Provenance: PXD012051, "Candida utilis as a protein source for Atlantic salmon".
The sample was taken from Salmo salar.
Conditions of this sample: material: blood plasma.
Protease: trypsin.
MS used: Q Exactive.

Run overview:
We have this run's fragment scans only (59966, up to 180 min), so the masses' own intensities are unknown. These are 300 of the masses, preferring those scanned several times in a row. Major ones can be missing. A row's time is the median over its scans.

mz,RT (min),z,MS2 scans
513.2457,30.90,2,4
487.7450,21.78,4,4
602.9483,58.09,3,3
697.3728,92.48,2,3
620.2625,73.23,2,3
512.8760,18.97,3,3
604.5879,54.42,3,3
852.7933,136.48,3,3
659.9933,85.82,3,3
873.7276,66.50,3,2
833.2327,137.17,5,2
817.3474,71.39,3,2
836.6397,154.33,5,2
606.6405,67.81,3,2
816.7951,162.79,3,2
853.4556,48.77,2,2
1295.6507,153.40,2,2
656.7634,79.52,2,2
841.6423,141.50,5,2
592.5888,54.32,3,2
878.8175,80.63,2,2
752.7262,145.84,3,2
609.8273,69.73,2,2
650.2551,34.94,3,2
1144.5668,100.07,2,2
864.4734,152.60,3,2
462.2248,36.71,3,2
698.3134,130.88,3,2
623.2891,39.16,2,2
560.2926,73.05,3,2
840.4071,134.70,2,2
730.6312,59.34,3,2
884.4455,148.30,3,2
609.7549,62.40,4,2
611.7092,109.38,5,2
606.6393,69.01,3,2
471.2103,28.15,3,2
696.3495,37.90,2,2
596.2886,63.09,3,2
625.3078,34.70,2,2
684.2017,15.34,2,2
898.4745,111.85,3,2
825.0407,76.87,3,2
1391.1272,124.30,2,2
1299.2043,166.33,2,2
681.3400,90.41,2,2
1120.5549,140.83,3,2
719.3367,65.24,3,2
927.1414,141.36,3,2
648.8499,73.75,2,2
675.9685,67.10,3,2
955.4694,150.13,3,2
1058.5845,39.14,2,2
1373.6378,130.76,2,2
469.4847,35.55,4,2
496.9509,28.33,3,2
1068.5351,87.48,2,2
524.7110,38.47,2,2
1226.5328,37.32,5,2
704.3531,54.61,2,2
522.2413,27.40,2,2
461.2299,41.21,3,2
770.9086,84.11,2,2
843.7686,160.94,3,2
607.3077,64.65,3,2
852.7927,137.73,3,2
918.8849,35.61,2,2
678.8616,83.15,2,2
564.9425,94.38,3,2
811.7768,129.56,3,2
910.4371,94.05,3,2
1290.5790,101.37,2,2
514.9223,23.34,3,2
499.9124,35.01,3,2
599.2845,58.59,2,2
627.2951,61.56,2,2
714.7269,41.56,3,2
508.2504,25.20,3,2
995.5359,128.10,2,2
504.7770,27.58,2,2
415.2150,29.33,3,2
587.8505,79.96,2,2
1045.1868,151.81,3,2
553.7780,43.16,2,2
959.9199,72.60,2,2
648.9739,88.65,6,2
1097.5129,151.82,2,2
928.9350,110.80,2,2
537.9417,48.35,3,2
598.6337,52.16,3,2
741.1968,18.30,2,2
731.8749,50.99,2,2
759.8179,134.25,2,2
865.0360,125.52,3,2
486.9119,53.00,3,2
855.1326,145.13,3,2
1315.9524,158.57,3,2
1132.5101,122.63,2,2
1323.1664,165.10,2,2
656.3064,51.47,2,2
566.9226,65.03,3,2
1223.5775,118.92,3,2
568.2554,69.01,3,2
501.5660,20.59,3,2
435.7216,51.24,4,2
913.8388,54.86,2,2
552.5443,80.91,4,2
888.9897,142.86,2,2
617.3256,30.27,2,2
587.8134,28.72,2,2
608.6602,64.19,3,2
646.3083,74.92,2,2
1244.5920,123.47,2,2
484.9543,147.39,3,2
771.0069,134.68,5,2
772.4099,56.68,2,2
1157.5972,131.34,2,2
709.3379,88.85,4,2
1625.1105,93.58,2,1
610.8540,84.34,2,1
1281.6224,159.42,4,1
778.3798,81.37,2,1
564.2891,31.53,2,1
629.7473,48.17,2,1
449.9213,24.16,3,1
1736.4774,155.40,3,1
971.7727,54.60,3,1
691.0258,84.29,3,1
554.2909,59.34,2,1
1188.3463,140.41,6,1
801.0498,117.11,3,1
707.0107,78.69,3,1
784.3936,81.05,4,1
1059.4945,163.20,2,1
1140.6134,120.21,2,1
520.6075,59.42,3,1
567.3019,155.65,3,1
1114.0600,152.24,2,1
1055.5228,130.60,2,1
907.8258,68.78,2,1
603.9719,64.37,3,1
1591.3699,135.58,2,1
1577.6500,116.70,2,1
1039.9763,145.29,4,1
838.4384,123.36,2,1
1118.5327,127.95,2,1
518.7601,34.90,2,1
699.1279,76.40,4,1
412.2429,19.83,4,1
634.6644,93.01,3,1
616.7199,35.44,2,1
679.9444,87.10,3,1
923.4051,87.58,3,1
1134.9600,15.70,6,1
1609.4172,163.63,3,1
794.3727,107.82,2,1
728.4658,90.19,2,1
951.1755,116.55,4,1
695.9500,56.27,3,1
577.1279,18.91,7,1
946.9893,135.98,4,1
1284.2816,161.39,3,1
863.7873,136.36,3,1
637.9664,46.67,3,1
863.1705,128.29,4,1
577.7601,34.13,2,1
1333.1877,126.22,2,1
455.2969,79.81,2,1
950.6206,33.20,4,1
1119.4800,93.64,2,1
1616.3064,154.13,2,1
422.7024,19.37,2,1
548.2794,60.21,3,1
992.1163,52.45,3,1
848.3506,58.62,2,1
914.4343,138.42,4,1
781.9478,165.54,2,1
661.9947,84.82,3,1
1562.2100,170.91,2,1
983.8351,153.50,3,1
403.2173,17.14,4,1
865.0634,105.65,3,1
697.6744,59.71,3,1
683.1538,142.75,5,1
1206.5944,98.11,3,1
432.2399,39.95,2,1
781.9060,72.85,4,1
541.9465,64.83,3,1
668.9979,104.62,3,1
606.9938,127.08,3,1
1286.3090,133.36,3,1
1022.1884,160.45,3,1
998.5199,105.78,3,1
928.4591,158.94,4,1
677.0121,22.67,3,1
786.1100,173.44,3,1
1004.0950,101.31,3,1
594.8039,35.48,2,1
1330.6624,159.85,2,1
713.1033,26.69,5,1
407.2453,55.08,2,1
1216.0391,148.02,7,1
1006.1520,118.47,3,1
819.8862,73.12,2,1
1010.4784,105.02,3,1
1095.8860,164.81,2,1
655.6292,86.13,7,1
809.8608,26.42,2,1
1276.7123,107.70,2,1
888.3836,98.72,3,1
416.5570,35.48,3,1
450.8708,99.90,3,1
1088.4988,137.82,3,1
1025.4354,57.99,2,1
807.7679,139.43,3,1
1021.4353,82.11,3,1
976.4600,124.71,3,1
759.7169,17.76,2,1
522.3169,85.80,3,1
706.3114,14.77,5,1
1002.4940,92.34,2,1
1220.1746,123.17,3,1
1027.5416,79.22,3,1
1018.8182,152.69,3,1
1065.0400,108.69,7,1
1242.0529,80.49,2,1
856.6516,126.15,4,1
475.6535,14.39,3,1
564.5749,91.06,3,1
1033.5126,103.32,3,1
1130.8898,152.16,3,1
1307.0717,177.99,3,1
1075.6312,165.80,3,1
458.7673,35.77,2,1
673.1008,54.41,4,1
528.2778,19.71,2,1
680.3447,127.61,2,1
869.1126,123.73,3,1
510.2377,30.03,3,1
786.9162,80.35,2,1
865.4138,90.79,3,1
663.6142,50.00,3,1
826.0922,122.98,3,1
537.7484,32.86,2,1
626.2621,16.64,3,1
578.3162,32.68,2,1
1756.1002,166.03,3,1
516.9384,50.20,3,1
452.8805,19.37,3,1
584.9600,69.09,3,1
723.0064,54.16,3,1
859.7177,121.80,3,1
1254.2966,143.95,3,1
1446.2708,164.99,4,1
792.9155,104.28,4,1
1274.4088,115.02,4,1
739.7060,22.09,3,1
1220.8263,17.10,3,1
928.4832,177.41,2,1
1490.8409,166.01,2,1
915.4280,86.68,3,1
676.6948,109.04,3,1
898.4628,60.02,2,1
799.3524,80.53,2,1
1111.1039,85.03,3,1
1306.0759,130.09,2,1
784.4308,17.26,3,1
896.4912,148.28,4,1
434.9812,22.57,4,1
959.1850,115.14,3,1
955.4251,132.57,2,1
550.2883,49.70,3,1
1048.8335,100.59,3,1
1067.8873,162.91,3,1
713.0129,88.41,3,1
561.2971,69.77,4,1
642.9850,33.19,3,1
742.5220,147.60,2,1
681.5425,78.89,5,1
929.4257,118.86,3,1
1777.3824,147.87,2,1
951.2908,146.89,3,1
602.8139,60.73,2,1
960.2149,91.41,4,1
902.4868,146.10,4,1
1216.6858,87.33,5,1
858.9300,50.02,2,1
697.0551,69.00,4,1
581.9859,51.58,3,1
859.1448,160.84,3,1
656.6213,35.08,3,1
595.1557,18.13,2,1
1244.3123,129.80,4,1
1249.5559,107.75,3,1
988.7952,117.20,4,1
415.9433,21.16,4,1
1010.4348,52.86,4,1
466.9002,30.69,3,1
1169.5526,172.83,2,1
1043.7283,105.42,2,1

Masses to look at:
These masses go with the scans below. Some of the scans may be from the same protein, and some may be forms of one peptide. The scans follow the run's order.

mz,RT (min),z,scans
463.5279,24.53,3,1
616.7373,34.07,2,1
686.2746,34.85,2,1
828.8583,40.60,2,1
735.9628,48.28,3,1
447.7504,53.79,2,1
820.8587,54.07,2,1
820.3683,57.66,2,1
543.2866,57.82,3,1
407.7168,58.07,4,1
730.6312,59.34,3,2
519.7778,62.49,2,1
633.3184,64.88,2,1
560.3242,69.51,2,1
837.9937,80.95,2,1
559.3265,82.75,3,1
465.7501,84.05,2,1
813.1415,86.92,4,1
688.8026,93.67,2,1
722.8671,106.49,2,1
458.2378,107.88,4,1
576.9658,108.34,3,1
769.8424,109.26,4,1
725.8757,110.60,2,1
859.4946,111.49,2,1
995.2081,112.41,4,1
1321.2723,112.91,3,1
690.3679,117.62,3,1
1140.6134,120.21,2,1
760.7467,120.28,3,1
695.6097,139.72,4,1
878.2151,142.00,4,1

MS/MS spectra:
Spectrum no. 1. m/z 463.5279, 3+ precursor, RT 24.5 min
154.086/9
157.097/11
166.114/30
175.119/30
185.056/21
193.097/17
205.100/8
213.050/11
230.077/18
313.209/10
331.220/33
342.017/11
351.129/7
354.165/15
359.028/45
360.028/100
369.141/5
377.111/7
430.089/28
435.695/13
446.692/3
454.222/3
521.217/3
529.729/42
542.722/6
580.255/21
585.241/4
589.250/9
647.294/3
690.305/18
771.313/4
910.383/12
Ranking:
1. DNTMGYTC(cam)DRR (99%)
Identified fragments: [(175.119, "y1"), (331.220, "y2"), (166.114, "y2^2"), (354.165, "y5^2"), (435.695, "y6^2"), (529.729, "y8^2"), (580.255, "y9^2"), (230.077, "b2"), (313.209, "y2-18"), (589.250, "y4-17"), (910.383, "y7-17"), (521.217, "y8-17^2"), (213.050, "b2-17"), (377.111, "internal TC(cam)D")]

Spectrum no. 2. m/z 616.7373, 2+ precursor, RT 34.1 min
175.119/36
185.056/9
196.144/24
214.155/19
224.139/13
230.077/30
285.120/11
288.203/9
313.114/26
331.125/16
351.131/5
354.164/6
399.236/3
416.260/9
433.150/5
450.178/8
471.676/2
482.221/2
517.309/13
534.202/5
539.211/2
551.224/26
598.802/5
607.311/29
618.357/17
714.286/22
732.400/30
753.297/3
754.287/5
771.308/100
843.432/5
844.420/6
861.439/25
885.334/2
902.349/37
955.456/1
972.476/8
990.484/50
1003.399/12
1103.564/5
Ranking:
1. DNTMGYTC(cam)DR (99%)
Identified fragments: [(175.119, "y1"), (450.178, "y3"), (551.224, "y4"), (714.286, "y5"), (771.308, "y6"), (902.349, "y7"), (1003.399, "y8"), (230.077, "b2"), (331.125, "b3"), (433.150, "y3-17"), (534.202, "y4-17"), (753.297, "y6-18"), (754.287, "y6-17"), (313.114, "b3-18")]

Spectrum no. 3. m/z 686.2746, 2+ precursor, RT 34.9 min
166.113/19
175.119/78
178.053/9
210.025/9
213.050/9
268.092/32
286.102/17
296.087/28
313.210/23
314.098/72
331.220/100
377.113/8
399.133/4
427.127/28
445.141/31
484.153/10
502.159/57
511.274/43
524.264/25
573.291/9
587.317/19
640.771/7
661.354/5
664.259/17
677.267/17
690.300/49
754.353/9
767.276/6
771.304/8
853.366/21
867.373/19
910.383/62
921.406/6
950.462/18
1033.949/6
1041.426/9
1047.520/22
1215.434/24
Compared with scan 1, the neutral mass is about 17.03 Da lighter. Recurring here: scan 1's y1 and y2. Moved by the same mass: that scan's b2 to 213.050.
Ranking:
1. DN(-nh3)TMGYTC(cam)DRR (70%)
Identified fragments: [(175.119, "y1"), (331.220, "y2"), (213.050, "b2"), (314.098, "b3"), (445.141, "b4"), (502.159, "b5"), (313.210, "y2-18"), (690.300, "y5-17"), (853.366, "y6-17"), (910.383, "y7-17"), (1041.426, "y8-17"), (296.087, "b3-18"), (427.127, "b4-18"), (484.153, "b5-18"), (286.102, "a3"), (677.267, "p-18^2"), (377.113, "internal TC(cam)D")]

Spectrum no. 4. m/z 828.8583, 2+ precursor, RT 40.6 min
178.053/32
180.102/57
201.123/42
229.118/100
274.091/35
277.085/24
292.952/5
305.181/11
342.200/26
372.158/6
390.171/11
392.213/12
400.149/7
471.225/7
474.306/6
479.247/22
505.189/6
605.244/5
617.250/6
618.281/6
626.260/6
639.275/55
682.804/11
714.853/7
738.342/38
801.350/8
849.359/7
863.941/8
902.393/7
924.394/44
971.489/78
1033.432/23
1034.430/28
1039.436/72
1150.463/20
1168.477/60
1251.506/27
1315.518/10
Ranking:
1. VELM(ox)EN(deam)GEVC(cam)SSASK (99%)
Identified fragments: [(305.181, "y3"), (392.213, "y4"), (479.247, "y5"), (639.275, "y6"), (738.342, "y7"), (1039.436, "y10"), (1168.477, "y11"), (1315.518, "y12"), (229.118, "b2"), (342.200, "b3"), (618.281, "b5"), (1150.463, "y11-18"), (1251.506, "y12-64"), (471.225, "b4-18"), (201.123, "a2"), (277.085, "internal M(ox)E"), (372.158, "internal ELM(ox)-18"), (390.171, "internal ELM(ox)")]

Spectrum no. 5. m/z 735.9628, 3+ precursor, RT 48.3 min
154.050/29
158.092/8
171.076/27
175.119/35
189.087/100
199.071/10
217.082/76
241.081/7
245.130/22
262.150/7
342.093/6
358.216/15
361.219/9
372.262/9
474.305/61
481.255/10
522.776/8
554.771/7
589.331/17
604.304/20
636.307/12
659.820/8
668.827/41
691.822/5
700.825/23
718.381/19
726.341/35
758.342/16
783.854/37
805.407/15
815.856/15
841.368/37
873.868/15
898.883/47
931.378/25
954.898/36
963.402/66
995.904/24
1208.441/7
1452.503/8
Ranking:
1. SEEDDDDEYM(ox)RSEDIVSR (99%)
Identified fragments: [(175.119, "y1"), (262.150, "y2"), (361.219, "y3"), (474.305, "y4"), (589.331, "y5"), (718.381, "y6"), (805.407, "y7"), (481.255, "y8^2"), (554.771, "y9^2"), (636.307, "y10^2"), (700.825, "y11^2"), (758.342, "y12^2"), (815.856, "y13^2"), (217.082, "b2"), (158.092, "y1-17"), (522.776, "y9-64^2"), (604.304, "y10-64^2"), (668.827, "y11-64^2"), (691.822, "y11-18^2"), (726.341, "y12-64^2"), (783.854, "y13-64^2"), (199.071, "b2-18"), (189.087, "a2")]

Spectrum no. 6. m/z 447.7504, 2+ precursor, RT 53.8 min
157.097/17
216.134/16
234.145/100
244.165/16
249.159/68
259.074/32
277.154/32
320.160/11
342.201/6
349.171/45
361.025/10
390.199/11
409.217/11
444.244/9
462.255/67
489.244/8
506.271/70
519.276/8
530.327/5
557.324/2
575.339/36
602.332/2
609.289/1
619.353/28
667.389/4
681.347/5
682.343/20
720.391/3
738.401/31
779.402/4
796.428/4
Ranking:
1. GVYILN(deam)SK (99%)
Identified fragments: [(234.145, "y2"), (349.171, "y3"), (462.255, "y4"), (575.339, "y5"), (738.401, "y6"), (157.097, "b2"), (320.160, "b3"), (216.134, "y2-18"), (444.244, "y4-18"), (557.324, "y5-18"), (720.391, "y6-18"), (249.159, "internal YI-28"), (277.154, "internal YI"), (342.201, "internal ILN(deam)")]

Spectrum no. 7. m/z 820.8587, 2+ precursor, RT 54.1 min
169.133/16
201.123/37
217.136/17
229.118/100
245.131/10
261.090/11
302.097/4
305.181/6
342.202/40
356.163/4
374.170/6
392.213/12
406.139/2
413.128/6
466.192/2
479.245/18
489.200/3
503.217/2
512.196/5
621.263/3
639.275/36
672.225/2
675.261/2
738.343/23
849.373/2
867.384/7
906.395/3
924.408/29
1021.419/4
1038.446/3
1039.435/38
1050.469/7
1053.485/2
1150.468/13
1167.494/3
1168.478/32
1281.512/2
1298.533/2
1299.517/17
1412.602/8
Compared with scan 4, this peptide measures about 16.00 Da lighter. Shared peaks include that scan's b3, y3, y4, y5, y6, y7, y10 and y11. Moved by the same mass: scan 4's y12 to 1299.517.
Ranking:
1. VELMEN(deam)GEVC(cam)SSASK (99%)
Identified fragments: [(305.181, "y3"), (392.213, "y4"), (479.245, "y5"), (639.275, "y6"), (738.343, "y7"), (867.384, "y8"), (924.408, "y9"), (1039.435, "y10"), (1168.478, "y11"), (1299.517, "y12"), (1412.602, "y13"), (229.118, "b2"), (342.202, "b3"), (621.263, "y6-18"), (849.373, "y8-18"), (906.395, "y9-18"), (1021.419, "y10-18"), (1150.468, "y11-18"), (1281.512, "y12-18"), (201.123, "a2"), (217.136, "internal LM-28"), (245.131, "internal LM"), (261.090, "internal ME"), (302.097, "internal EN(deam)G"), (406.139, "internal C(cam)SSA"), (489.200, "internal LMEN(deam)"), (503.217, "internal ELME")]

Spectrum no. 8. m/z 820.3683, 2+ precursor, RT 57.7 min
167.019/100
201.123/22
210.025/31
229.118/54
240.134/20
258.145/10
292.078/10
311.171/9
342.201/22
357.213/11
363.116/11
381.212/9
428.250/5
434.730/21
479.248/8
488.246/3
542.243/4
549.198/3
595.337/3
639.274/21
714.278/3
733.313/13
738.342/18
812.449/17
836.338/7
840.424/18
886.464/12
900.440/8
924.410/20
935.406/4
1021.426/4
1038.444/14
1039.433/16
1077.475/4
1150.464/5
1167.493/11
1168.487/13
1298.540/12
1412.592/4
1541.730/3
Against scan 7, the neutral mass is about 0.98 Da lighter. The peaks in common include that scan's b2, b3, y5, y6, y7 and y9. Moved by the same mass: scan 7's y10 to 1038.444, y11 to 1167.493, y12 to 1298.540.
Ranking:
1. VELMENGEVC(cam)SSASK (99%)
Identified fragments: [(479.248, "y5"), (639.274, "y6"), (738.342, "y7"), (924.410, "y9"), (1038.444, "y10"), (1167.493, "y11"), (1298.540, "y12"), (229.118, "b2"), (342.201, "b3"), (1021.426, "y10-17"), (1150.464, "y11-17"), (201.123, "a2"), (1168.487, "y11 iso1")]

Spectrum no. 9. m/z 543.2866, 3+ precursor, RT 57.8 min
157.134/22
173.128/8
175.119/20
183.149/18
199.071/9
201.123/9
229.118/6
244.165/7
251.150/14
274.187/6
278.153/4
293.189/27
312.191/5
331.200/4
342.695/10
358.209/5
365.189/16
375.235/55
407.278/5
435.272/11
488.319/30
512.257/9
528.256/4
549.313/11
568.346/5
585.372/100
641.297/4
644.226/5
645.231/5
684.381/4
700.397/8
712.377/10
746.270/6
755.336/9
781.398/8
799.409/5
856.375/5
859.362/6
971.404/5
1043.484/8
Ranking:
1. AILHNYSEDPITVR (99%)
Identified fragments: [(175.119, "y1"), (274.187, "y2"), (375.235, "y3"), (488.319, "y4"), (585.372, "y5"), (293.189, "y5^2"), (700.397, "y6"), (435.272, "b4"), (549.313, "b5"), (712.377, "b6"), (799.409, "b7"), (1043.484, "b9"), (358.209, "y3-17"), (568.346, "y5-17"), (781.398, "b7-18"), (157.134, "a2"), (407.278, "a4"), (684.381, "a6"), (173.128, "internal TV-28"), (201.123, "internal TV"), (251.150, "internal LH"), (312.191, "internal PIT"), (528.256, "internal LHNY")]

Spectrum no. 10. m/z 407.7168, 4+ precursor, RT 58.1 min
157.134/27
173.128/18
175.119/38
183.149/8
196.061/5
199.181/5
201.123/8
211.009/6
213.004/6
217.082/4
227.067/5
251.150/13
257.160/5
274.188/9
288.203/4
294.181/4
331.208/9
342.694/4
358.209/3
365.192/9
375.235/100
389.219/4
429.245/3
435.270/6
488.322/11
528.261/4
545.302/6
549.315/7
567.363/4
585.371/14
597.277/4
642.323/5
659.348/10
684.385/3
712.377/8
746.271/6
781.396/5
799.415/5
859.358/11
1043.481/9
Same neutral mass as scan 9, in a different charge state and at about the same time. Recurring here: scan 9's b6, b7, b9, y1, y2, y3, y4 and y5.
Ranking:
1. AILHNYSEDPITVR (99%)
Identified fragments: [(175.119, "y1"), (274.188, "y2"), (375.235, "y3"), (488.322, "y4"), (585.371, "y5"), (435.270, "b4"), (549.315, "b5"), (712.377, "b6"), (799.415, "b7"), (1043.481, "b9"), (257.160, "y2-17"), (358.209, "y3-17"), (567.363, "y5-18"), (781.396, "b7-18"), (157.134, "a2"), (684.385, "a6"), (173.128, "internal TV-28"), (201.123, "internal TV"), (217.082, "internal SE"), (251.150, "internal LH"), (365.192, "internal LHN")]

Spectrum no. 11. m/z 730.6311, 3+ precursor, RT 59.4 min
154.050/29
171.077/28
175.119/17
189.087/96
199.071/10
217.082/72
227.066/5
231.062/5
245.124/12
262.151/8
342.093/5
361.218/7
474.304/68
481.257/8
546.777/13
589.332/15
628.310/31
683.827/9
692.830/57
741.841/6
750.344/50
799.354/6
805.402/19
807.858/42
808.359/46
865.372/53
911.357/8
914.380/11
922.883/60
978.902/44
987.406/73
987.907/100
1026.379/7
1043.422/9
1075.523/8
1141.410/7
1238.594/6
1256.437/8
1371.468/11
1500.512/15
Compared with scan 5, this peptide measures about 16.00 Da lighter. Recurring here: scan 5's b2, y1, y2, y3, y4, y5, y7 and y8^2. Moved by the same mass, divided by the ion's charge: that scan's y9^2 to 546.777, y10^2 to 628.310, y11^2 to 692.830, y12^2 to 750.344, y13^2 to 807.858.
Ranking:
1. SEEDDDDEYMRSEDIVSR (99%)
Identified fragments: [(175.119, "y1"), (262.151, "y2"), (361.218, "y3"), (474.304, "y4"), (589.332, "y5"), (805.402, "y7"), (481.257, "y8^2"), (546.777, "y9^2"), (628.310, "y10^2"), (692.830, "y11^2"), (750.344, "y12^2"), (807.858, "y13^2"), (865.372, "y14^2"), (922.883, "y15^2"), (987.406, "y16^2"), (217.082, "b2"), (245.124, "y2-17"), (1075.523, "y9-17"), (1238.594, "y10-17"), (683.827, "y11-18^2"), (1043.422, "y17-17^2"), (199.071, "b2-18"), (189.087, "a2"), (231.062, "internal DD"), (808.359, "y13^2 iso1"), (987.907, "y16^2 iso1")]

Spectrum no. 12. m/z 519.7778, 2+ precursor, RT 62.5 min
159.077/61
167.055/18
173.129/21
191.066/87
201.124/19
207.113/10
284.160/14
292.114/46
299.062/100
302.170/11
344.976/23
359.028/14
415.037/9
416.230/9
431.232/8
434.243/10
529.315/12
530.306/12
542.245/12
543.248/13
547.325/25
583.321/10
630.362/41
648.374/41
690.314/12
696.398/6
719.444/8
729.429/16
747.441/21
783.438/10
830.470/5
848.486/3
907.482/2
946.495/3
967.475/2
Ranking:
1. KAFSLTVTGD (99%)
Identified fragments: [(191.066, "y2"), (292.114, "y3"), (434.243, "b4"), (547.325, "b5"), (648.374, "b6"), (747.441, "b7"), (848.486, "b8"), (416.230, "b4-18"), (529.315, "b5-18"), (630.362, "b6-18"), (729.429, "b7-18"), (830.470, "b8-18"), (719.444, "a7"), (159.077, "internal TG"), (173.129, "internal SL-28"), (201.124, "internal SL"), (284.160, "internal SLT-18"), (302.170, "internal SLT")]

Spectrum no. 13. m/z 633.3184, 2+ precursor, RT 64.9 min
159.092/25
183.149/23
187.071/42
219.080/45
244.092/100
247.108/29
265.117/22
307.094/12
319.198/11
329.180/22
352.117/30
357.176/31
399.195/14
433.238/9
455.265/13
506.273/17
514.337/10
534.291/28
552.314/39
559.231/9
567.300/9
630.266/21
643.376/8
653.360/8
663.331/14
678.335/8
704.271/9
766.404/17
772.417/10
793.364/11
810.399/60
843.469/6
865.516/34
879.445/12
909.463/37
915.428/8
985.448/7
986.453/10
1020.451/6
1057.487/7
Ranking:
1. DAGLVFETNTAK (99%)
Identified fragments: [(319.198, "y3"), (433.238, "y4"), (534.291, "y5"), (663.331, "y6"), (810.399, "y7"), (909.463, "y8"), (187.071, "b2"), (244.092, "b3"), (357.176, "b4"), (793.364, "y7-17"), (567.300, "y11-17^2"), (329.180, "a4")]

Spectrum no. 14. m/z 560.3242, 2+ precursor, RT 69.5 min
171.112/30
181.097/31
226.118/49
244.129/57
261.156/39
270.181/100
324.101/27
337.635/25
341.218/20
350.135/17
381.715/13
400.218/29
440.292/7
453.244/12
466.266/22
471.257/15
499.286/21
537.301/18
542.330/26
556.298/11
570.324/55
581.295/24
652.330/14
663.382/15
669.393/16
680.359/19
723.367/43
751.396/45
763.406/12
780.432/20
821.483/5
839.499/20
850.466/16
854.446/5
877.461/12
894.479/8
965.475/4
Ranking:
1. VGLVAVDKGVY (99%)
Identified fragments: [(466.266, "y4"), (581.295, "y5"), (680.359, "y6"), (751.396, "y7"), (850.466, "y8"), (270.181, "b3"), (440.292, "b5"), (839.499, "b9"), (821.483, "b9-18"), (341.218, "internal GLVA"), (400.218, "internal VDKG")]

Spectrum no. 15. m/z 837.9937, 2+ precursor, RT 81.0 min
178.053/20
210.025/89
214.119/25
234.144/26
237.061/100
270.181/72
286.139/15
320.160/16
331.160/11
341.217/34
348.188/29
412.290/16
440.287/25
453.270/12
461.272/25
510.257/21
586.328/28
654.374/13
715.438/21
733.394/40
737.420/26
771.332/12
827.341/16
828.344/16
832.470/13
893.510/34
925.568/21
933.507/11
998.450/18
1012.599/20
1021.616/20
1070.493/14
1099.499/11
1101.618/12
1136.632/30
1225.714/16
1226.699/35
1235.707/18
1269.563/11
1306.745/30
Compared with scan 14, this peptide measures about 555.34 Da heavier. The peaks in common include that scan's b3 and b5. Shifted by that mass: scan 14's y4 to 1021.616 (y9 here), y5 to 1136.632 (y10 here), y6 to 1235.707 (y11 here), y7 to 1306.745 (y12 here).
Ranking:
1. VGLVAVDKGVYILNSK (99%)
Identified fragments: [(234.144, "y2"), (348.188, "y3"), (461.272, "y4"), (737.420, "y6"), (893.510, "y8"), (1021.616, "y9"), (1136.632, "y10"), (1235.707, "y11"), (1306.745, "y12"), (270.181, "b3"), (440.287, "b5"), (654.374, "b7"), (1101.618, "b11"), (331.160, "y3-17"), (412.290, "a5"), (286.139, "internal AVD"), (320.160, "internal GVY"), (341.217, "internal ILN")]

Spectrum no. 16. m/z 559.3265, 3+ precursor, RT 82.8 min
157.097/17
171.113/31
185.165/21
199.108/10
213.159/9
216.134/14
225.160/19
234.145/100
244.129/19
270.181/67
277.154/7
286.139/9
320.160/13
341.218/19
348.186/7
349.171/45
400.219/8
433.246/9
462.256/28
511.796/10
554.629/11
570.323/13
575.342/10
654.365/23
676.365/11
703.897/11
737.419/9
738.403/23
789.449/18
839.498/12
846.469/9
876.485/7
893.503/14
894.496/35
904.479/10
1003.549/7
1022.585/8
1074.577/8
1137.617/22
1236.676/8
Against scan 15, the neutral mass is about 0.98 Da heavier. Recurring here: that scan's b3 and y2. Shifted by that mass: scan 15's y3 to 349.171, y4 to 462.256, y6 to 738.403, y8 to 894.496, y9 to 1022.585.
Ranking:
1. VGLVAVDKGVYILN(deam)SK (99%)
Identified fragments: [(234.145, "y2"), (349.171, "y3"), (462.256, "y4"), (575.342, "y5"), (738.403, "y6"), (894.496, "y8"), (1022.585, "y9"), (511.796, "y9^2"), (1137.617, "y10"), (1236.676, "y11"), (654.365, "y12^2"), (703.897, "y13^2"), (157.097, "b2"), (270.181, "b3"), (839.498, "b9"), (216.134, "y2-18"), (876.485, "y8-18"), (171.113, "internal GL"), (185.165, "internal LV-28"), (213.159, "internal LV"), (244.129, "internal DK"), (277.154, "internal YI"), (286.139, "internal AVD"), (320.160, "internal GVY"), (341.218, "internal GLVA"), (400.219, "internal VDKG"), (433.246, "internal GVYI")]

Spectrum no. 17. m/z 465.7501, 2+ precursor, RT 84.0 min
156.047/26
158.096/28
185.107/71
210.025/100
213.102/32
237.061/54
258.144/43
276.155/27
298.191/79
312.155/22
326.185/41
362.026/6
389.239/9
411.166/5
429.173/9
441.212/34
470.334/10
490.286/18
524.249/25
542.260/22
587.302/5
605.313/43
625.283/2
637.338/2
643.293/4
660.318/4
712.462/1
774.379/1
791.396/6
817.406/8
Ranking:
1. (+26)-IWDTIEK (90%)
Identified fragments: [(276.155, "y2"), (389.239, "y3"), (490.286, "y4"), (605.313, "y5"), (791.396, "y6"), (326.185, "b2"), (441.212, "b3"), (542.260, "b4"), (258.144, "y2-18"), (587.302, "y5-18"), (524.249, "b4-18"), (637.338, "b5-18"), (298.191, "a2")]

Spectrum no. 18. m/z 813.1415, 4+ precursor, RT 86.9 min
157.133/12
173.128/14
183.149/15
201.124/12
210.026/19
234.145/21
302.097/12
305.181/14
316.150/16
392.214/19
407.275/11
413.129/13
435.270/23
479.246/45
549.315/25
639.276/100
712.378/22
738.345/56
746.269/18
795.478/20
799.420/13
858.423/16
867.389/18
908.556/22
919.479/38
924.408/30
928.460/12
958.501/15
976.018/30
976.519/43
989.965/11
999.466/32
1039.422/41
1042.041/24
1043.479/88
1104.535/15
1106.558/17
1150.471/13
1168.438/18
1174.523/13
Relative to scan 7, this peptide measures about 1608.83 Da heavier. Shared peaks include that scan's y3, y4, y5, y6, y7, y8 and y9.
Ranking:
1. AILHNYSEDPITVRVELMEN(deam)GEVC(cam)SSASK (90%)
Identified fragments: [(234.145, "y2"), (305.181, "y3"), (392.214, "y4"), (479.246, "y5"), (639.276, "y6"), (738.345, "y7"), (867.389, "y8"), (924.408, "y9"), (435.270, "b4"), (549.315, "b5"), (712.378, "b6"), (928.460, "b8"), (1043.479, "b9"), (919.479, "b16^2"), (976.018, "b17^2"), (1150.471, "y11-18"), (989.965, "y18-18^2"), (157.133, "a2"), (407.275, "a4"), (173.128, "internal TV-28"), (201.124, "internal TV"), (302.097, "internal EN(deam)G"), (976.519, "b17^2 iso1")]

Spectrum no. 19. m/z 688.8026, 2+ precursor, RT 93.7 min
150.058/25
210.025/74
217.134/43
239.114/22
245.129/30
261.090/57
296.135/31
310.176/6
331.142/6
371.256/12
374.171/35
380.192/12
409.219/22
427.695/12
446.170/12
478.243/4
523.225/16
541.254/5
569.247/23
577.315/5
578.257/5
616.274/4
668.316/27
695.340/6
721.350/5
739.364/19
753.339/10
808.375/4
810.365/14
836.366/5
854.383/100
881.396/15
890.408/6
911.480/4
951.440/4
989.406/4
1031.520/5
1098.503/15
Ranking:
1. THGIC(cam)VADPFEM (99%)
Identified fragments: [(150.058, "y1"), (523.225, "y4"), (239.114, "b2"), (296.135, "b3"), (409.219, "b4"), (569.247, "b5"), (668.316, "b6"), (739.364, "b7"), (854.383, "b8"), (427.695, "b8^2"), (951.440, "b9"), (1098.503, "b10"), (261.090, "y2-18"), (721.350, "b7-18"), (836.366, "b8-18"), (541.254, "a5"), (217.134, "internal PF-28"), (245.129, "internal PF"), (331.142, "internal GIC(cam)"), (374.171, "internal PFE"), (446.170, "internal C(cam)VAD")]

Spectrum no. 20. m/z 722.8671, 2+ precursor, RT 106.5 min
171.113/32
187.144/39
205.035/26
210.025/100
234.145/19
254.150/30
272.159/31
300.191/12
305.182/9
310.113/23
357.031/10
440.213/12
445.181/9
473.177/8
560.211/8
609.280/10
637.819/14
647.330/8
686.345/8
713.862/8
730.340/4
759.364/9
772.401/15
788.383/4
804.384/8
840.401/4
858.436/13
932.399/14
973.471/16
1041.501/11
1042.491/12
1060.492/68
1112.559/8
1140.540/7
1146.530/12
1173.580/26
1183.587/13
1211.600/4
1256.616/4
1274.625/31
Ranking:
1. AVTISDVITSMASK + a sodium ion in place of a proton (+21.982 Da) (site open) (90%)
Identified fragments: [(234.145, "y2"), (305.182, "y3"), (973.471, "y9"), (1060.492, "y10"), (1173.580, "y11"), (1274.625, "y12"), (637.819, "y12^2"), (171.113, "b2"), (272.159, "b3"), (609.280, "b6"), (1140.540, "b11"), (1211.600, "b12"), (1042.491, "y10-18"), (1256.616, "y12-18"), (254.150, "b3-18"), (1112.559, "a11"), (713.862, "p-18^2")]

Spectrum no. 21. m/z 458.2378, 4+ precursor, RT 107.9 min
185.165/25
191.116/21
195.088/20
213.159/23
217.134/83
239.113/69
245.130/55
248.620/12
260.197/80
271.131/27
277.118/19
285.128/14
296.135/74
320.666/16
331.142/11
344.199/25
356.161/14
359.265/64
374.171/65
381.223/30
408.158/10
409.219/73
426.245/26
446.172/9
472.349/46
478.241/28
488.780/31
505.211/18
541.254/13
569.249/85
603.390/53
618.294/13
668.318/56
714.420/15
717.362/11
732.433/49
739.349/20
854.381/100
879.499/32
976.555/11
Against scan 19, this peptide measures about 453.33 Da heavier. The peaks in common include that scan's b2, b3, b4, b5, b6, b7 and b8. Moved by the same mass: that scan's y1 to 603.390 (y5 here), y4 to 976.555 (y8 here).
Ranking:
1. THGIC(cam)VADPFEMIVLK (99%)
Identified fragments: [(260.197, "y2"), (359.265, "y3"), (472.349, "y4"), (603.390, "y5"), (732.433, "y6"), (879.499, "y7"), (976.555, "y8"), (488.780, "y8^2"), (239.113, "b2"), (296.135, "b3"), (409.219, "b4"), (569.249, "b5"), (285.128, "b5^2"), (668.318, "b6"), (739.349, "b7"), (854.381, "b8"), (714.420, "y6-18"), (381.223, "a4"), (541.254, "a5"), (185.165, "internal IV-28"), (195.088, "internal HG"), (213.159, "internal IV"), (217.134, "internal PF-28"), (245.130, "internal PF"), (277.118, "internal FE"), (331.142, "internal GIC(cam)"), (344.199, "internal MIV"), (356.161, "internal PFE-18"), (374.171, "internal PFE"), (408.158, "internal FEM"), (446.172, "internal C(cam)VAD"), (505.211, "internal PFEM"), (618.294, "internal PFEMI"), (717.362, "internal PFEMIV")]

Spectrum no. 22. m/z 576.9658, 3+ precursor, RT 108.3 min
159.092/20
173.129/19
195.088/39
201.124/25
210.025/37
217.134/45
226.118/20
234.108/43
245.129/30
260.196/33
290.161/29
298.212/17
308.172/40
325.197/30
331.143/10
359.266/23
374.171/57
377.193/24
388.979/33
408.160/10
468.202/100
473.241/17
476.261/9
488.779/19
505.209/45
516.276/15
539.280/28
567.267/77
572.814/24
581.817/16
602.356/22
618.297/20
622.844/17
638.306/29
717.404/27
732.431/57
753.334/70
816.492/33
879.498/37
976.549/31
Compared with scan 21, this peptide measures about 101.05 Da lighter. Shared peaks include that scan's y2, y3, y6, y7, y8 and y8^2. Shifted by that mass: scan 21's b3 to 195.088 (b2 here), b4 to 308.172 (b3 here), b5 to 468.202 (b4 here), b6 to 567.267 (b5 here), b7 to 638.306 (b6 here).
Ranking:
1. HGIC(cam)VADPFEMIVLK (99%)
Identified fragments: [(260.196, "y2"), (359.266, "y3"), (732.431, "y6"), (879.498, "y7"), (976.549, "y8"), (488.779, "y8^2"), (581.817, "y10^2"), (195.088, "b2"), (308.172, "b3"), (468.202, "b4"), (567.267, "b5"), (638.306, "b6"), (753.334, "b7"), (290.161, "b3-18"), (217.134, "internal PF-28"), (245.129, "internal PF"), (331.143, "internal GIC(cam)"), (374.171, "internal PFE"), (408.160, "internal FEM"), (473.241, "internal EMIV"), (505.209, "internal PFEM"), (618.297, "internal PFEMI")]

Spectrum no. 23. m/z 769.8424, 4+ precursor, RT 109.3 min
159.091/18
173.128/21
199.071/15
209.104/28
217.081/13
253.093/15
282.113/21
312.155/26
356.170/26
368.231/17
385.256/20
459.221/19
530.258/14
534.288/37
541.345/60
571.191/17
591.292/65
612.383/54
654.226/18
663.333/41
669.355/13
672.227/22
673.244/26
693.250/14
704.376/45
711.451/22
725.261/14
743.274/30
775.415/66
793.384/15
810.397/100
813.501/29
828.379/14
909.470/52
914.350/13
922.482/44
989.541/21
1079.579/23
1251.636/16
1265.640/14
Compared with scan 13, this peptide measures about 1810.72 Da heavier. Recurring here: that scan's y5, y6, y7 and y8.
Ranking:
1. HDTGC(cam)TAGGGADNMGVFYDAGLVFETNTAK (90%)
Identified fragments: [(534.288, "y5"), (663.333, "y6"), (810.397, "y7"), (909.470, "y8"), (1079.579, "y10"), (1265.640, "y12"), (253.093, "b2"), (571.191, "b5"), (743.274, "b7"), (914.350, "b10"), (673.244, "b14^2"), (793.384, "y7-17"), (654.226, "b6-18"), (725.261, "b7-18"), (693.250, "b15-17^2")]

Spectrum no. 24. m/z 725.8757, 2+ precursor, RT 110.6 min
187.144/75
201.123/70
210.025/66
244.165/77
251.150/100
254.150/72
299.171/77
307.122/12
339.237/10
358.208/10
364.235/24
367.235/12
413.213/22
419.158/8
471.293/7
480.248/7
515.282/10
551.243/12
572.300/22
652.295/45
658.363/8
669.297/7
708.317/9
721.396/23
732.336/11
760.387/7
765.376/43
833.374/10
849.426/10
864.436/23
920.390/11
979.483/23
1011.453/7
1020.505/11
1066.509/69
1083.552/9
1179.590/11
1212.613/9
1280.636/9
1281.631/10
Ranking:
1. AVTISDVITSMAS(fo)K (45%)
2. AVTISDVITS(fo)MASK (40%)
These differ only in where the modification sits.
Identified fragments (first sequence): [(551.243, "y5"), (652.295, "y6"), (765.376, "y7"), (864.436, "y8"), (979.483, "y9"), (1066.509, "y10"), (1179.590, "y11"), (1280.636, "y12"), (254.150, "b3-18"), (367.235, "b4-18"), (244.165, "a3"), (1281.631, "y12 iso1")]

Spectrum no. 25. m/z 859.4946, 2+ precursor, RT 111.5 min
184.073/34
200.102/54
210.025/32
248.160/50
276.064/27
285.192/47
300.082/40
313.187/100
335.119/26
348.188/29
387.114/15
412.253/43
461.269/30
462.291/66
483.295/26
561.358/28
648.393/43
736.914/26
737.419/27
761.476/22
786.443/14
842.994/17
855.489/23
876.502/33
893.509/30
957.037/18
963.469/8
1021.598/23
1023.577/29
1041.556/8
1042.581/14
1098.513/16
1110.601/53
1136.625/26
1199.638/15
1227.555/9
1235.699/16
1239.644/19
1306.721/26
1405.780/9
Against scan 15, this peptide measures about 43.00 Da heavier. The peaks in common include that scan's y3, y4, y6, y8, y9, y10, y11 and y12. Moved by the same mass: that scan's b3 to 313.187, b5 to 483.295.
Ranking:
1. (carb)-VGLVAVDKGVYILNSK (85%)
Identified fragments: [(348.188, "y3"), (461.269, "y4"), (737.419, "y6"), (893.509, "y8"), (1021.598, "y9"), (1136.625, "y10"), (1235.699, "y11"), (1306.721, "y12"), (1405.780, "y13"), (200.102, "b2"), (313.187, "b3"), (412.253, "b4"), (483.295, "b5"), (786.443, "b15^2"), (285.192, "a3")]

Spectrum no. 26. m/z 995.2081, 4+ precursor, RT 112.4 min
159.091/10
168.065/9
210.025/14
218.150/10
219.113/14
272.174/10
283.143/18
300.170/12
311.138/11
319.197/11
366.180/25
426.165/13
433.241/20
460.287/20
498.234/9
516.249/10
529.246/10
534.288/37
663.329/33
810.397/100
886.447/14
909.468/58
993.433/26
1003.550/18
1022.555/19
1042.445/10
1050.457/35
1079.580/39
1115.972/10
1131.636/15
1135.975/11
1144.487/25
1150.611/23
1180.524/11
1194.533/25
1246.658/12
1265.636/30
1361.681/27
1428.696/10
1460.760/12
Against scan 23, this peptide measures about 901.46 Da heavier. Recurring here: that scan's y5, y6, y7, y8, y10 and y12.
Ranking:
1. IWDTIEKHDTGC(cam)TAGGGADNM(ox)GVFYDAGLVFETNTAK (90%)
Identified fragments: [(218.150, "y2"), (319.197, "y3"), (433.241, "y4"), (534.288, "y5"), (663.329, "y6"), (810.397, "y7"), (909.468, "y8"), (1022.555, "y9"), (1079.580, "y10"), (1150.611, "y11"), (1265.636, "y12"), (1428.696, "y13"), (300.170, "b2"), (516.249, "b4"), (993.433, "b19^2"), (1050.457, "b20^2"), (498.234, "b4-18"), (272.174, "a2"), (283.143, "internal FY-28"), (311.138, "internal FY"), (426.165, "internal FYD"), (159.091, "imm(W)")]

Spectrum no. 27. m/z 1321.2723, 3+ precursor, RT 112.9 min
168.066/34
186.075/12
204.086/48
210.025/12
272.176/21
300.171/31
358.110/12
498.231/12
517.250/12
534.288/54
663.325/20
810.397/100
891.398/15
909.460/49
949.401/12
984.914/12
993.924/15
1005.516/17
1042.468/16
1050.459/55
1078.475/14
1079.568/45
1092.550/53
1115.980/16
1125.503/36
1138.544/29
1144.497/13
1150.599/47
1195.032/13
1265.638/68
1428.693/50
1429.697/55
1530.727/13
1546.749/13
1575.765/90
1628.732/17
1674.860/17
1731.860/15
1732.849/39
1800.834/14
Relative to scan 26, the neutral mass is about 16.01 Da lighter. The peaks in common include that scan's y5, y6, y7, y8, y10, y11, y12 and y13.
Ranking:
1. IWDTIEKHDTGC(cam)TAGGGADNMGVFYDAGLVFETNTAK (90%)
Identified fragments: [(534.288, "y5"), (663.325, "y6"), (810.397, "y7"), (909.460, "y8"), (1079.568, "y10"), (1150.599, "y11"), (1265.638, "y12"), (1428.693, "y13"), (1575.765, "y14"), (1674.860, "y15"), (1731.860, "y16"), (300.171, "b2"), (1138.544, "b9"), (1628.732, "b14"), (1050.459, "b20^2"), (1115.980, "b21^2"), (1144.497, "b22^2"), (498.231, "b4-18"), (1005.516, "b8-18"), (891.398, "b17-18^2"), (984.914, "b19-17^2"), (272.176, "a2"), (1429.697, "y13 iso1")]

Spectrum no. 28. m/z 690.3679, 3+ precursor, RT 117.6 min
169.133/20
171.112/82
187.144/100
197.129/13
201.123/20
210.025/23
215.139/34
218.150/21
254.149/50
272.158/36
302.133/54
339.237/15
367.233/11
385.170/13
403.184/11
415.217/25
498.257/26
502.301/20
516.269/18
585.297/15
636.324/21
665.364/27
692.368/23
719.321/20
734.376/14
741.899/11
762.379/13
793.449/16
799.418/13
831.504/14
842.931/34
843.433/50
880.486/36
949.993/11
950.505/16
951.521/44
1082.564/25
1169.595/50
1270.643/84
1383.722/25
Relative to scan 20, the neutral mass is about 624.36 Da heavier. Recurring here: that scan's b2 and b3. Moved by the same mass, divided by the ion's charge: scan 20's y12^2 to 949.993 (y18^2 here).
Ranking:
1. AVTISDVITSMASKYNGLAK (99%)
Identified fragments: [(218.150, "y2"), (502.301, "y5"), (665.364, "y6"), (793.449, "y7"), (880.486, "y8"), (951.521, "y9"), (1082.564, "y10"), (1169.595, "y11"), (585.297, "y11^2"), (1270.643, "y12"), (1383.722, "y13"), (692.368, "y13^2"), (741.899, "y14^2"), (799.418, "y15^2"), (842.931, "y16^2"), (949.993, "y18^2"), (171.112, "b2"), (272.158, "b3"), (201.123, "y2-17"), (254.149, "b3-18"), (367.233, "b4-18"), (187.144, "internal TI-28"), (197.129, "internal TI-18"), (215.139, "internal TI"), (302.133, "internal SDV"), (415.217, "internal ISDV"), (843.433, "y16^2 iso1")]

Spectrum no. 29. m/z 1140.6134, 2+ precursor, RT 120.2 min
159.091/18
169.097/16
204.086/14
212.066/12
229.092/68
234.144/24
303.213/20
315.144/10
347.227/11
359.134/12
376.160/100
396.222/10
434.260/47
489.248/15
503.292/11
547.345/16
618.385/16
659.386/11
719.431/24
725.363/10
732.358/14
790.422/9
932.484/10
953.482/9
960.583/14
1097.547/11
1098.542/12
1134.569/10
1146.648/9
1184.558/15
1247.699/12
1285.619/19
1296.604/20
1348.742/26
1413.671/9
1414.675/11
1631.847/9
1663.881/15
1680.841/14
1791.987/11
Ranking:
1. NNFLKDSITTWQITAISLSK (99%)
Identified fragments: [(234.144, "y2"), (347.227, "y3"), (434.260, "y4"), (547.345, "y5"), (618.385, "y6"), (719.431, "y7"), (960.583, "y9"), (1146.648, "y10"), (1247.699, "y11"), (1348.742, "y12"), (1663.881, "y15"), (1791.987, "y16"), (229.092, "b2"), (376.160, "b3"), (489.248, "b4"), (732.358, "b6"), (932.484, "b8"), (1134.569, "b10"), (212.066, "b2-17"), (359.134, "b3-17"), (315.144, "internal WQ"), (159.091, "imm(W)")]

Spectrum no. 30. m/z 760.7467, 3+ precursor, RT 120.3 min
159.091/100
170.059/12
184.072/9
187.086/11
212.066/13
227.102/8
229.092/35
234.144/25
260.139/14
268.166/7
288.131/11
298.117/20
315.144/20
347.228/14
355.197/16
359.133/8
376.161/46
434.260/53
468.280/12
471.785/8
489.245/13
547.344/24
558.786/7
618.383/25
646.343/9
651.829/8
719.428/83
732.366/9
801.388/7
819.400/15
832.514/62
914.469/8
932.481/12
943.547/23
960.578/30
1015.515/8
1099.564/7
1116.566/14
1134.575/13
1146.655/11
Same neutral mass as scan 29, in a different charge state and at about the same time. Shared peaks include scan 29's y2, y3, y4, y5, y6, y7, y9 and y10.
Ranking:
1. NNFLKDSITTWQITAISLSK (99%)
Identified fragments: [(234.144, "y2"), (347.228, "y3"), (434.260, "y4"), (547.344, "y5"), (618.383, "y6"), (719.428, "y7"), (832.514, "y8"), (960.578, "y9"), (1146.655, "y10"), (229.092, "b2"), (376.161, "b3"), (489.245, "b4"), (732.366, "b6"), (819.400, "b7"), (932.481, "b8"), (1134.575, "b10"), (943.547, "y9-17"), (471.785, "y9-18^2"), (212.066, "b2-17"), (359.133, "b3-17"), (801.388, "b7-18"), (914.469, "b8-18"), (1015.515, "b9-18"), (1116.566, "b10-18"), (558.786, "b10-18^2"), (651.829, "b11-18^2"), (315.144, "internal WQ"), (159.091, "imm(W)")]

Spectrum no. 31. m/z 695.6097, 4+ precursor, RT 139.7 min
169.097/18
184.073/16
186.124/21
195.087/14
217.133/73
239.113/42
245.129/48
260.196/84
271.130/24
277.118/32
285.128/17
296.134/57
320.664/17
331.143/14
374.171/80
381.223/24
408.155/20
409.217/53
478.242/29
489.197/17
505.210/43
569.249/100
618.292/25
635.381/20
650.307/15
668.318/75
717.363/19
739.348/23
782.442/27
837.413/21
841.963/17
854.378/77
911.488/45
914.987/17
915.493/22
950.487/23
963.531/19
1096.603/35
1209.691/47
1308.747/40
Against scan 21, this peptide measures about 949.49 Da heavier. The peaks in common include that scan's b3, b4, b5, b5^2, b6, b7, b8 and y2. Moved by the same mass, divided by the ion's charge: that scan's y3 to 1308.747 (y10 here), y8^2 to 963.531 (y15^2 here).
Ranking:
1. THGIC(cam)VADPFEMIVLK(cam)EFFIDLK (90%)
Identified fragments: [(260.196, "y2"), (635.381, "y5"), (782.442, "y6"), (911.488, "y7"), (1096.603, "y8"), (1209.691, "y9"), (1308.747, "y10"), (914.987, "y14^2"), (963.531, "y15^2"), (239.113, "b2"), (296.134, "b3"), (409.217, "b4"), (569.249, "b5"), (285.128, "b5^2"), (668.318, "b6"), (739.348, "b7"), (854.378, "b8"), (650.307, "b6-18"), (381.223, "a4"), (195.087, "internal HG"), (217.133, "internal PF-28"), (245.129, "internal PF"), (277.118, "internal FE"), (331.143, "internal GIC(cam)"), (374.171, "internal PFE"), (408.155, "internal FEM"), (489.197, "internal DPFE"), (505.210, "internal PFEM"), (618.292, "internal PFEMI"), (717.363, "internal PFEMIV"), (915.493, "y14^2 iso1")]

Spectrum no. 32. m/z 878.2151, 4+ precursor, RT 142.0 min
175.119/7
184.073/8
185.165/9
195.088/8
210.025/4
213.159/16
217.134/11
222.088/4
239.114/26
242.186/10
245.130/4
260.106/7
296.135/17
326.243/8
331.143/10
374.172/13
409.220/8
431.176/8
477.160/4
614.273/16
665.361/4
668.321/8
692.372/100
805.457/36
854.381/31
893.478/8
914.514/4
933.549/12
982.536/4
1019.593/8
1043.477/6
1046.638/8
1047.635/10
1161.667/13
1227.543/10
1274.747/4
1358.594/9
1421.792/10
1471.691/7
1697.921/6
Ranking:
1. THGIC(cam)VADPFEMIVLKEFFIDLKLPYSAVR with an M+1 precursor (99%)
Identified fragments: [(175.119, "y1"), (692.372, "y6"), (805.457, "y7"), (933.549, "y8"), (1046.638, "y9"), (1161.667, "y10"), (1274.747, "y11"), (1697.921, "y14"), (1019.593, "y17^2"), (239.114, "b2"), (296.135, "b3"), (409.220, "b4"), (668.321, "b6"), (854.381, "b8"), (1227.543, "b11"), (614.273, "b11^2"), (1358.594, "b12"), (1471.691, "b13"), (185.165, "internal IV-28"), (195.088, "internal HG"), (213.159, "internal IV"), (217.134, "internal PF-28"), (242.186, "internal LK"), (245.130, "internal PF"), (260.106, "internal C(cam)V"), (326.243, "internal IVL"), (331.143, "internal GIC(cam)"), (374.172, "internal PFE"), (1047.635, "y9 iso1")]

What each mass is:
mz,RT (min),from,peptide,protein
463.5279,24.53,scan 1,DNTMGYTC(cam)DRR,Complement C3 (A0A1S3QRL5)
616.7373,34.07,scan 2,DNTMGYTC(cam)DR,Complement C3 (A0A1S3QRL5)
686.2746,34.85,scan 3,DN(-nh3)TMGYTC(cam)DRR (uncertain),"Complement C3 (A0A1S3QRL5), if the peptide is right"
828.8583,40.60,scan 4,VELM(ox)EN(deam)GEVC(cam)SSASK,Complement C3 (A0A1S3QRL5)
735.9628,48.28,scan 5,SEEDDDDEYM(ox)RSEDIVSR,Complement C3 (A0A1S3QRL5)
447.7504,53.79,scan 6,GVYILN(deam)SK,Complement C3 (A0A1S3QRL5)
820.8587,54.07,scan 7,VELMEN(deam)GEVC(cam)SSASK,Complement C3 (A0A1S3QRL5)
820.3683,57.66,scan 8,VELMENGEVC(cam)SSASK,Complement C3 (A0A1S3QRL5)
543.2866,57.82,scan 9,AILHNYSEDPITVR,Complement C3 (A0A1S3QRL5)
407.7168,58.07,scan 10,AILHNYSEDPITVR,Complement C3 (A0A1S3QRL5)
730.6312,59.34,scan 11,SEEDDDDEYMRSEDIVSR,Complement C3 (A0A1S3QRL5)
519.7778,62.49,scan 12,KAFSLTVTGD,Complement C3 (A0A1S3QRL5)
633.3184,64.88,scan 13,DAGLVFETNTAK,Complement C3 (A0A1S3QRL5)
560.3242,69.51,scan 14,VGLVAVDKGVY,Complement C3 (A0A1S3QRL5)
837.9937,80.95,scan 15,VGLVAVDKGVYILNSK,Complement C3 (A0A1S3QRL5)
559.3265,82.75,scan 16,VGLVAVDKGVYILN(deam)SK,Complement C3 (A0A1S3QRL5)
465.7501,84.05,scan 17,(+26)-IWDTIEK,Complement C3 (A0A1S3QRL5)
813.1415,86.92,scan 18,AILHNYSEDPITVRVELMEN(deam)GEVC(cam)SSASK,Complement C3 (A0A1S3QRL5)
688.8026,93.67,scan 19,THGIC(cam)VADPFEM,Complement C3 (A0A1S3QRL5)
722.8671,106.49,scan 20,"AVTISDVITSMASK, carrying a sodium ion in place of a proton (+21.982 Da) at an undetermined site",Complement C3 (A0A1S3QRL5)
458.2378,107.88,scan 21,THGIC(cam)VADPFEMIVLK,Complement C3 (A0A1S3QRL5)
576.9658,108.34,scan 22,HGIC(cam)VADPFEMIVLK,Complement C3 (A0A1S3QRL5)
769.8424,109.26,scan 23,HDTGC(cam)TAGGGADNMGVFYDAGLVFETNTAK,Complement C3 (A0A1S3QRL5)
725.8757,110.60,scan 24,AVTISDVITSMAS(fo)K (site uncertain),Complement C3 (A0A1S3QRL5)
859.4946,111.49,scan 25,(carb)-VGLVAVDKGVYILNSK,Complement C3 (A0A1S3QRL5)
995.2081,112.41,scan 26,IWDTIEKHDTGC(cam)TAGGGADNM(ox)GVFYDAGLVFETNTAK,Complement C3 (A0A1S3QRL5)
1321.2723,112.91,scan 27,IWDTIEKHDTGC(cam)TAGGGADNMGVFYDAGLVFETNTAK,Complement C3 (A0A1S3QRL5)
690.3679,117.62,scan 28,AVTISDVITSMASKYNGLAK,Complement C3 (A0A1S3QRL5)
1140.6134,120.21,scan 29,NNFLKDSITTWQITAISLSK,Complement C3 (A0A1S3QRL5)
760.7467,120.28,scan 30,NNFLKDSITTWQITAISLSK,Complement C3 (A0A1S3QRL5)
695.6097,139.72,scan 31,THGIC(cam)VADPFEMIVLK(cam)EFFIDLK,Complement C3 (A0A1S3QRL5)
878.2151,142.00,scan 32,THGIC(cam)VADPFEMIVLKEFFIDLKLPYSAVR with an M+1 precursor,Complement C3 (A0A1S3QRL5)

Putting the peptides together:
- Scans 1, 2, 4, 5, 6, 7, 8, 9, 10, 11, 12, 13, 14, 15, 16, 17, 18, 19, 20, 21, 22, 23, 24, 25, 26, 27, 28, 29, 30, 31 and 32: 22 peptides of Complement C3 (LOC106595495, A0A1S3QRL5). These scans cover residues 580-589, 594-609, 617-653, 672-691, 700-710, 748-765, 797-846 and 854-882 of its 1664 residues. Scan 3 may belong here too.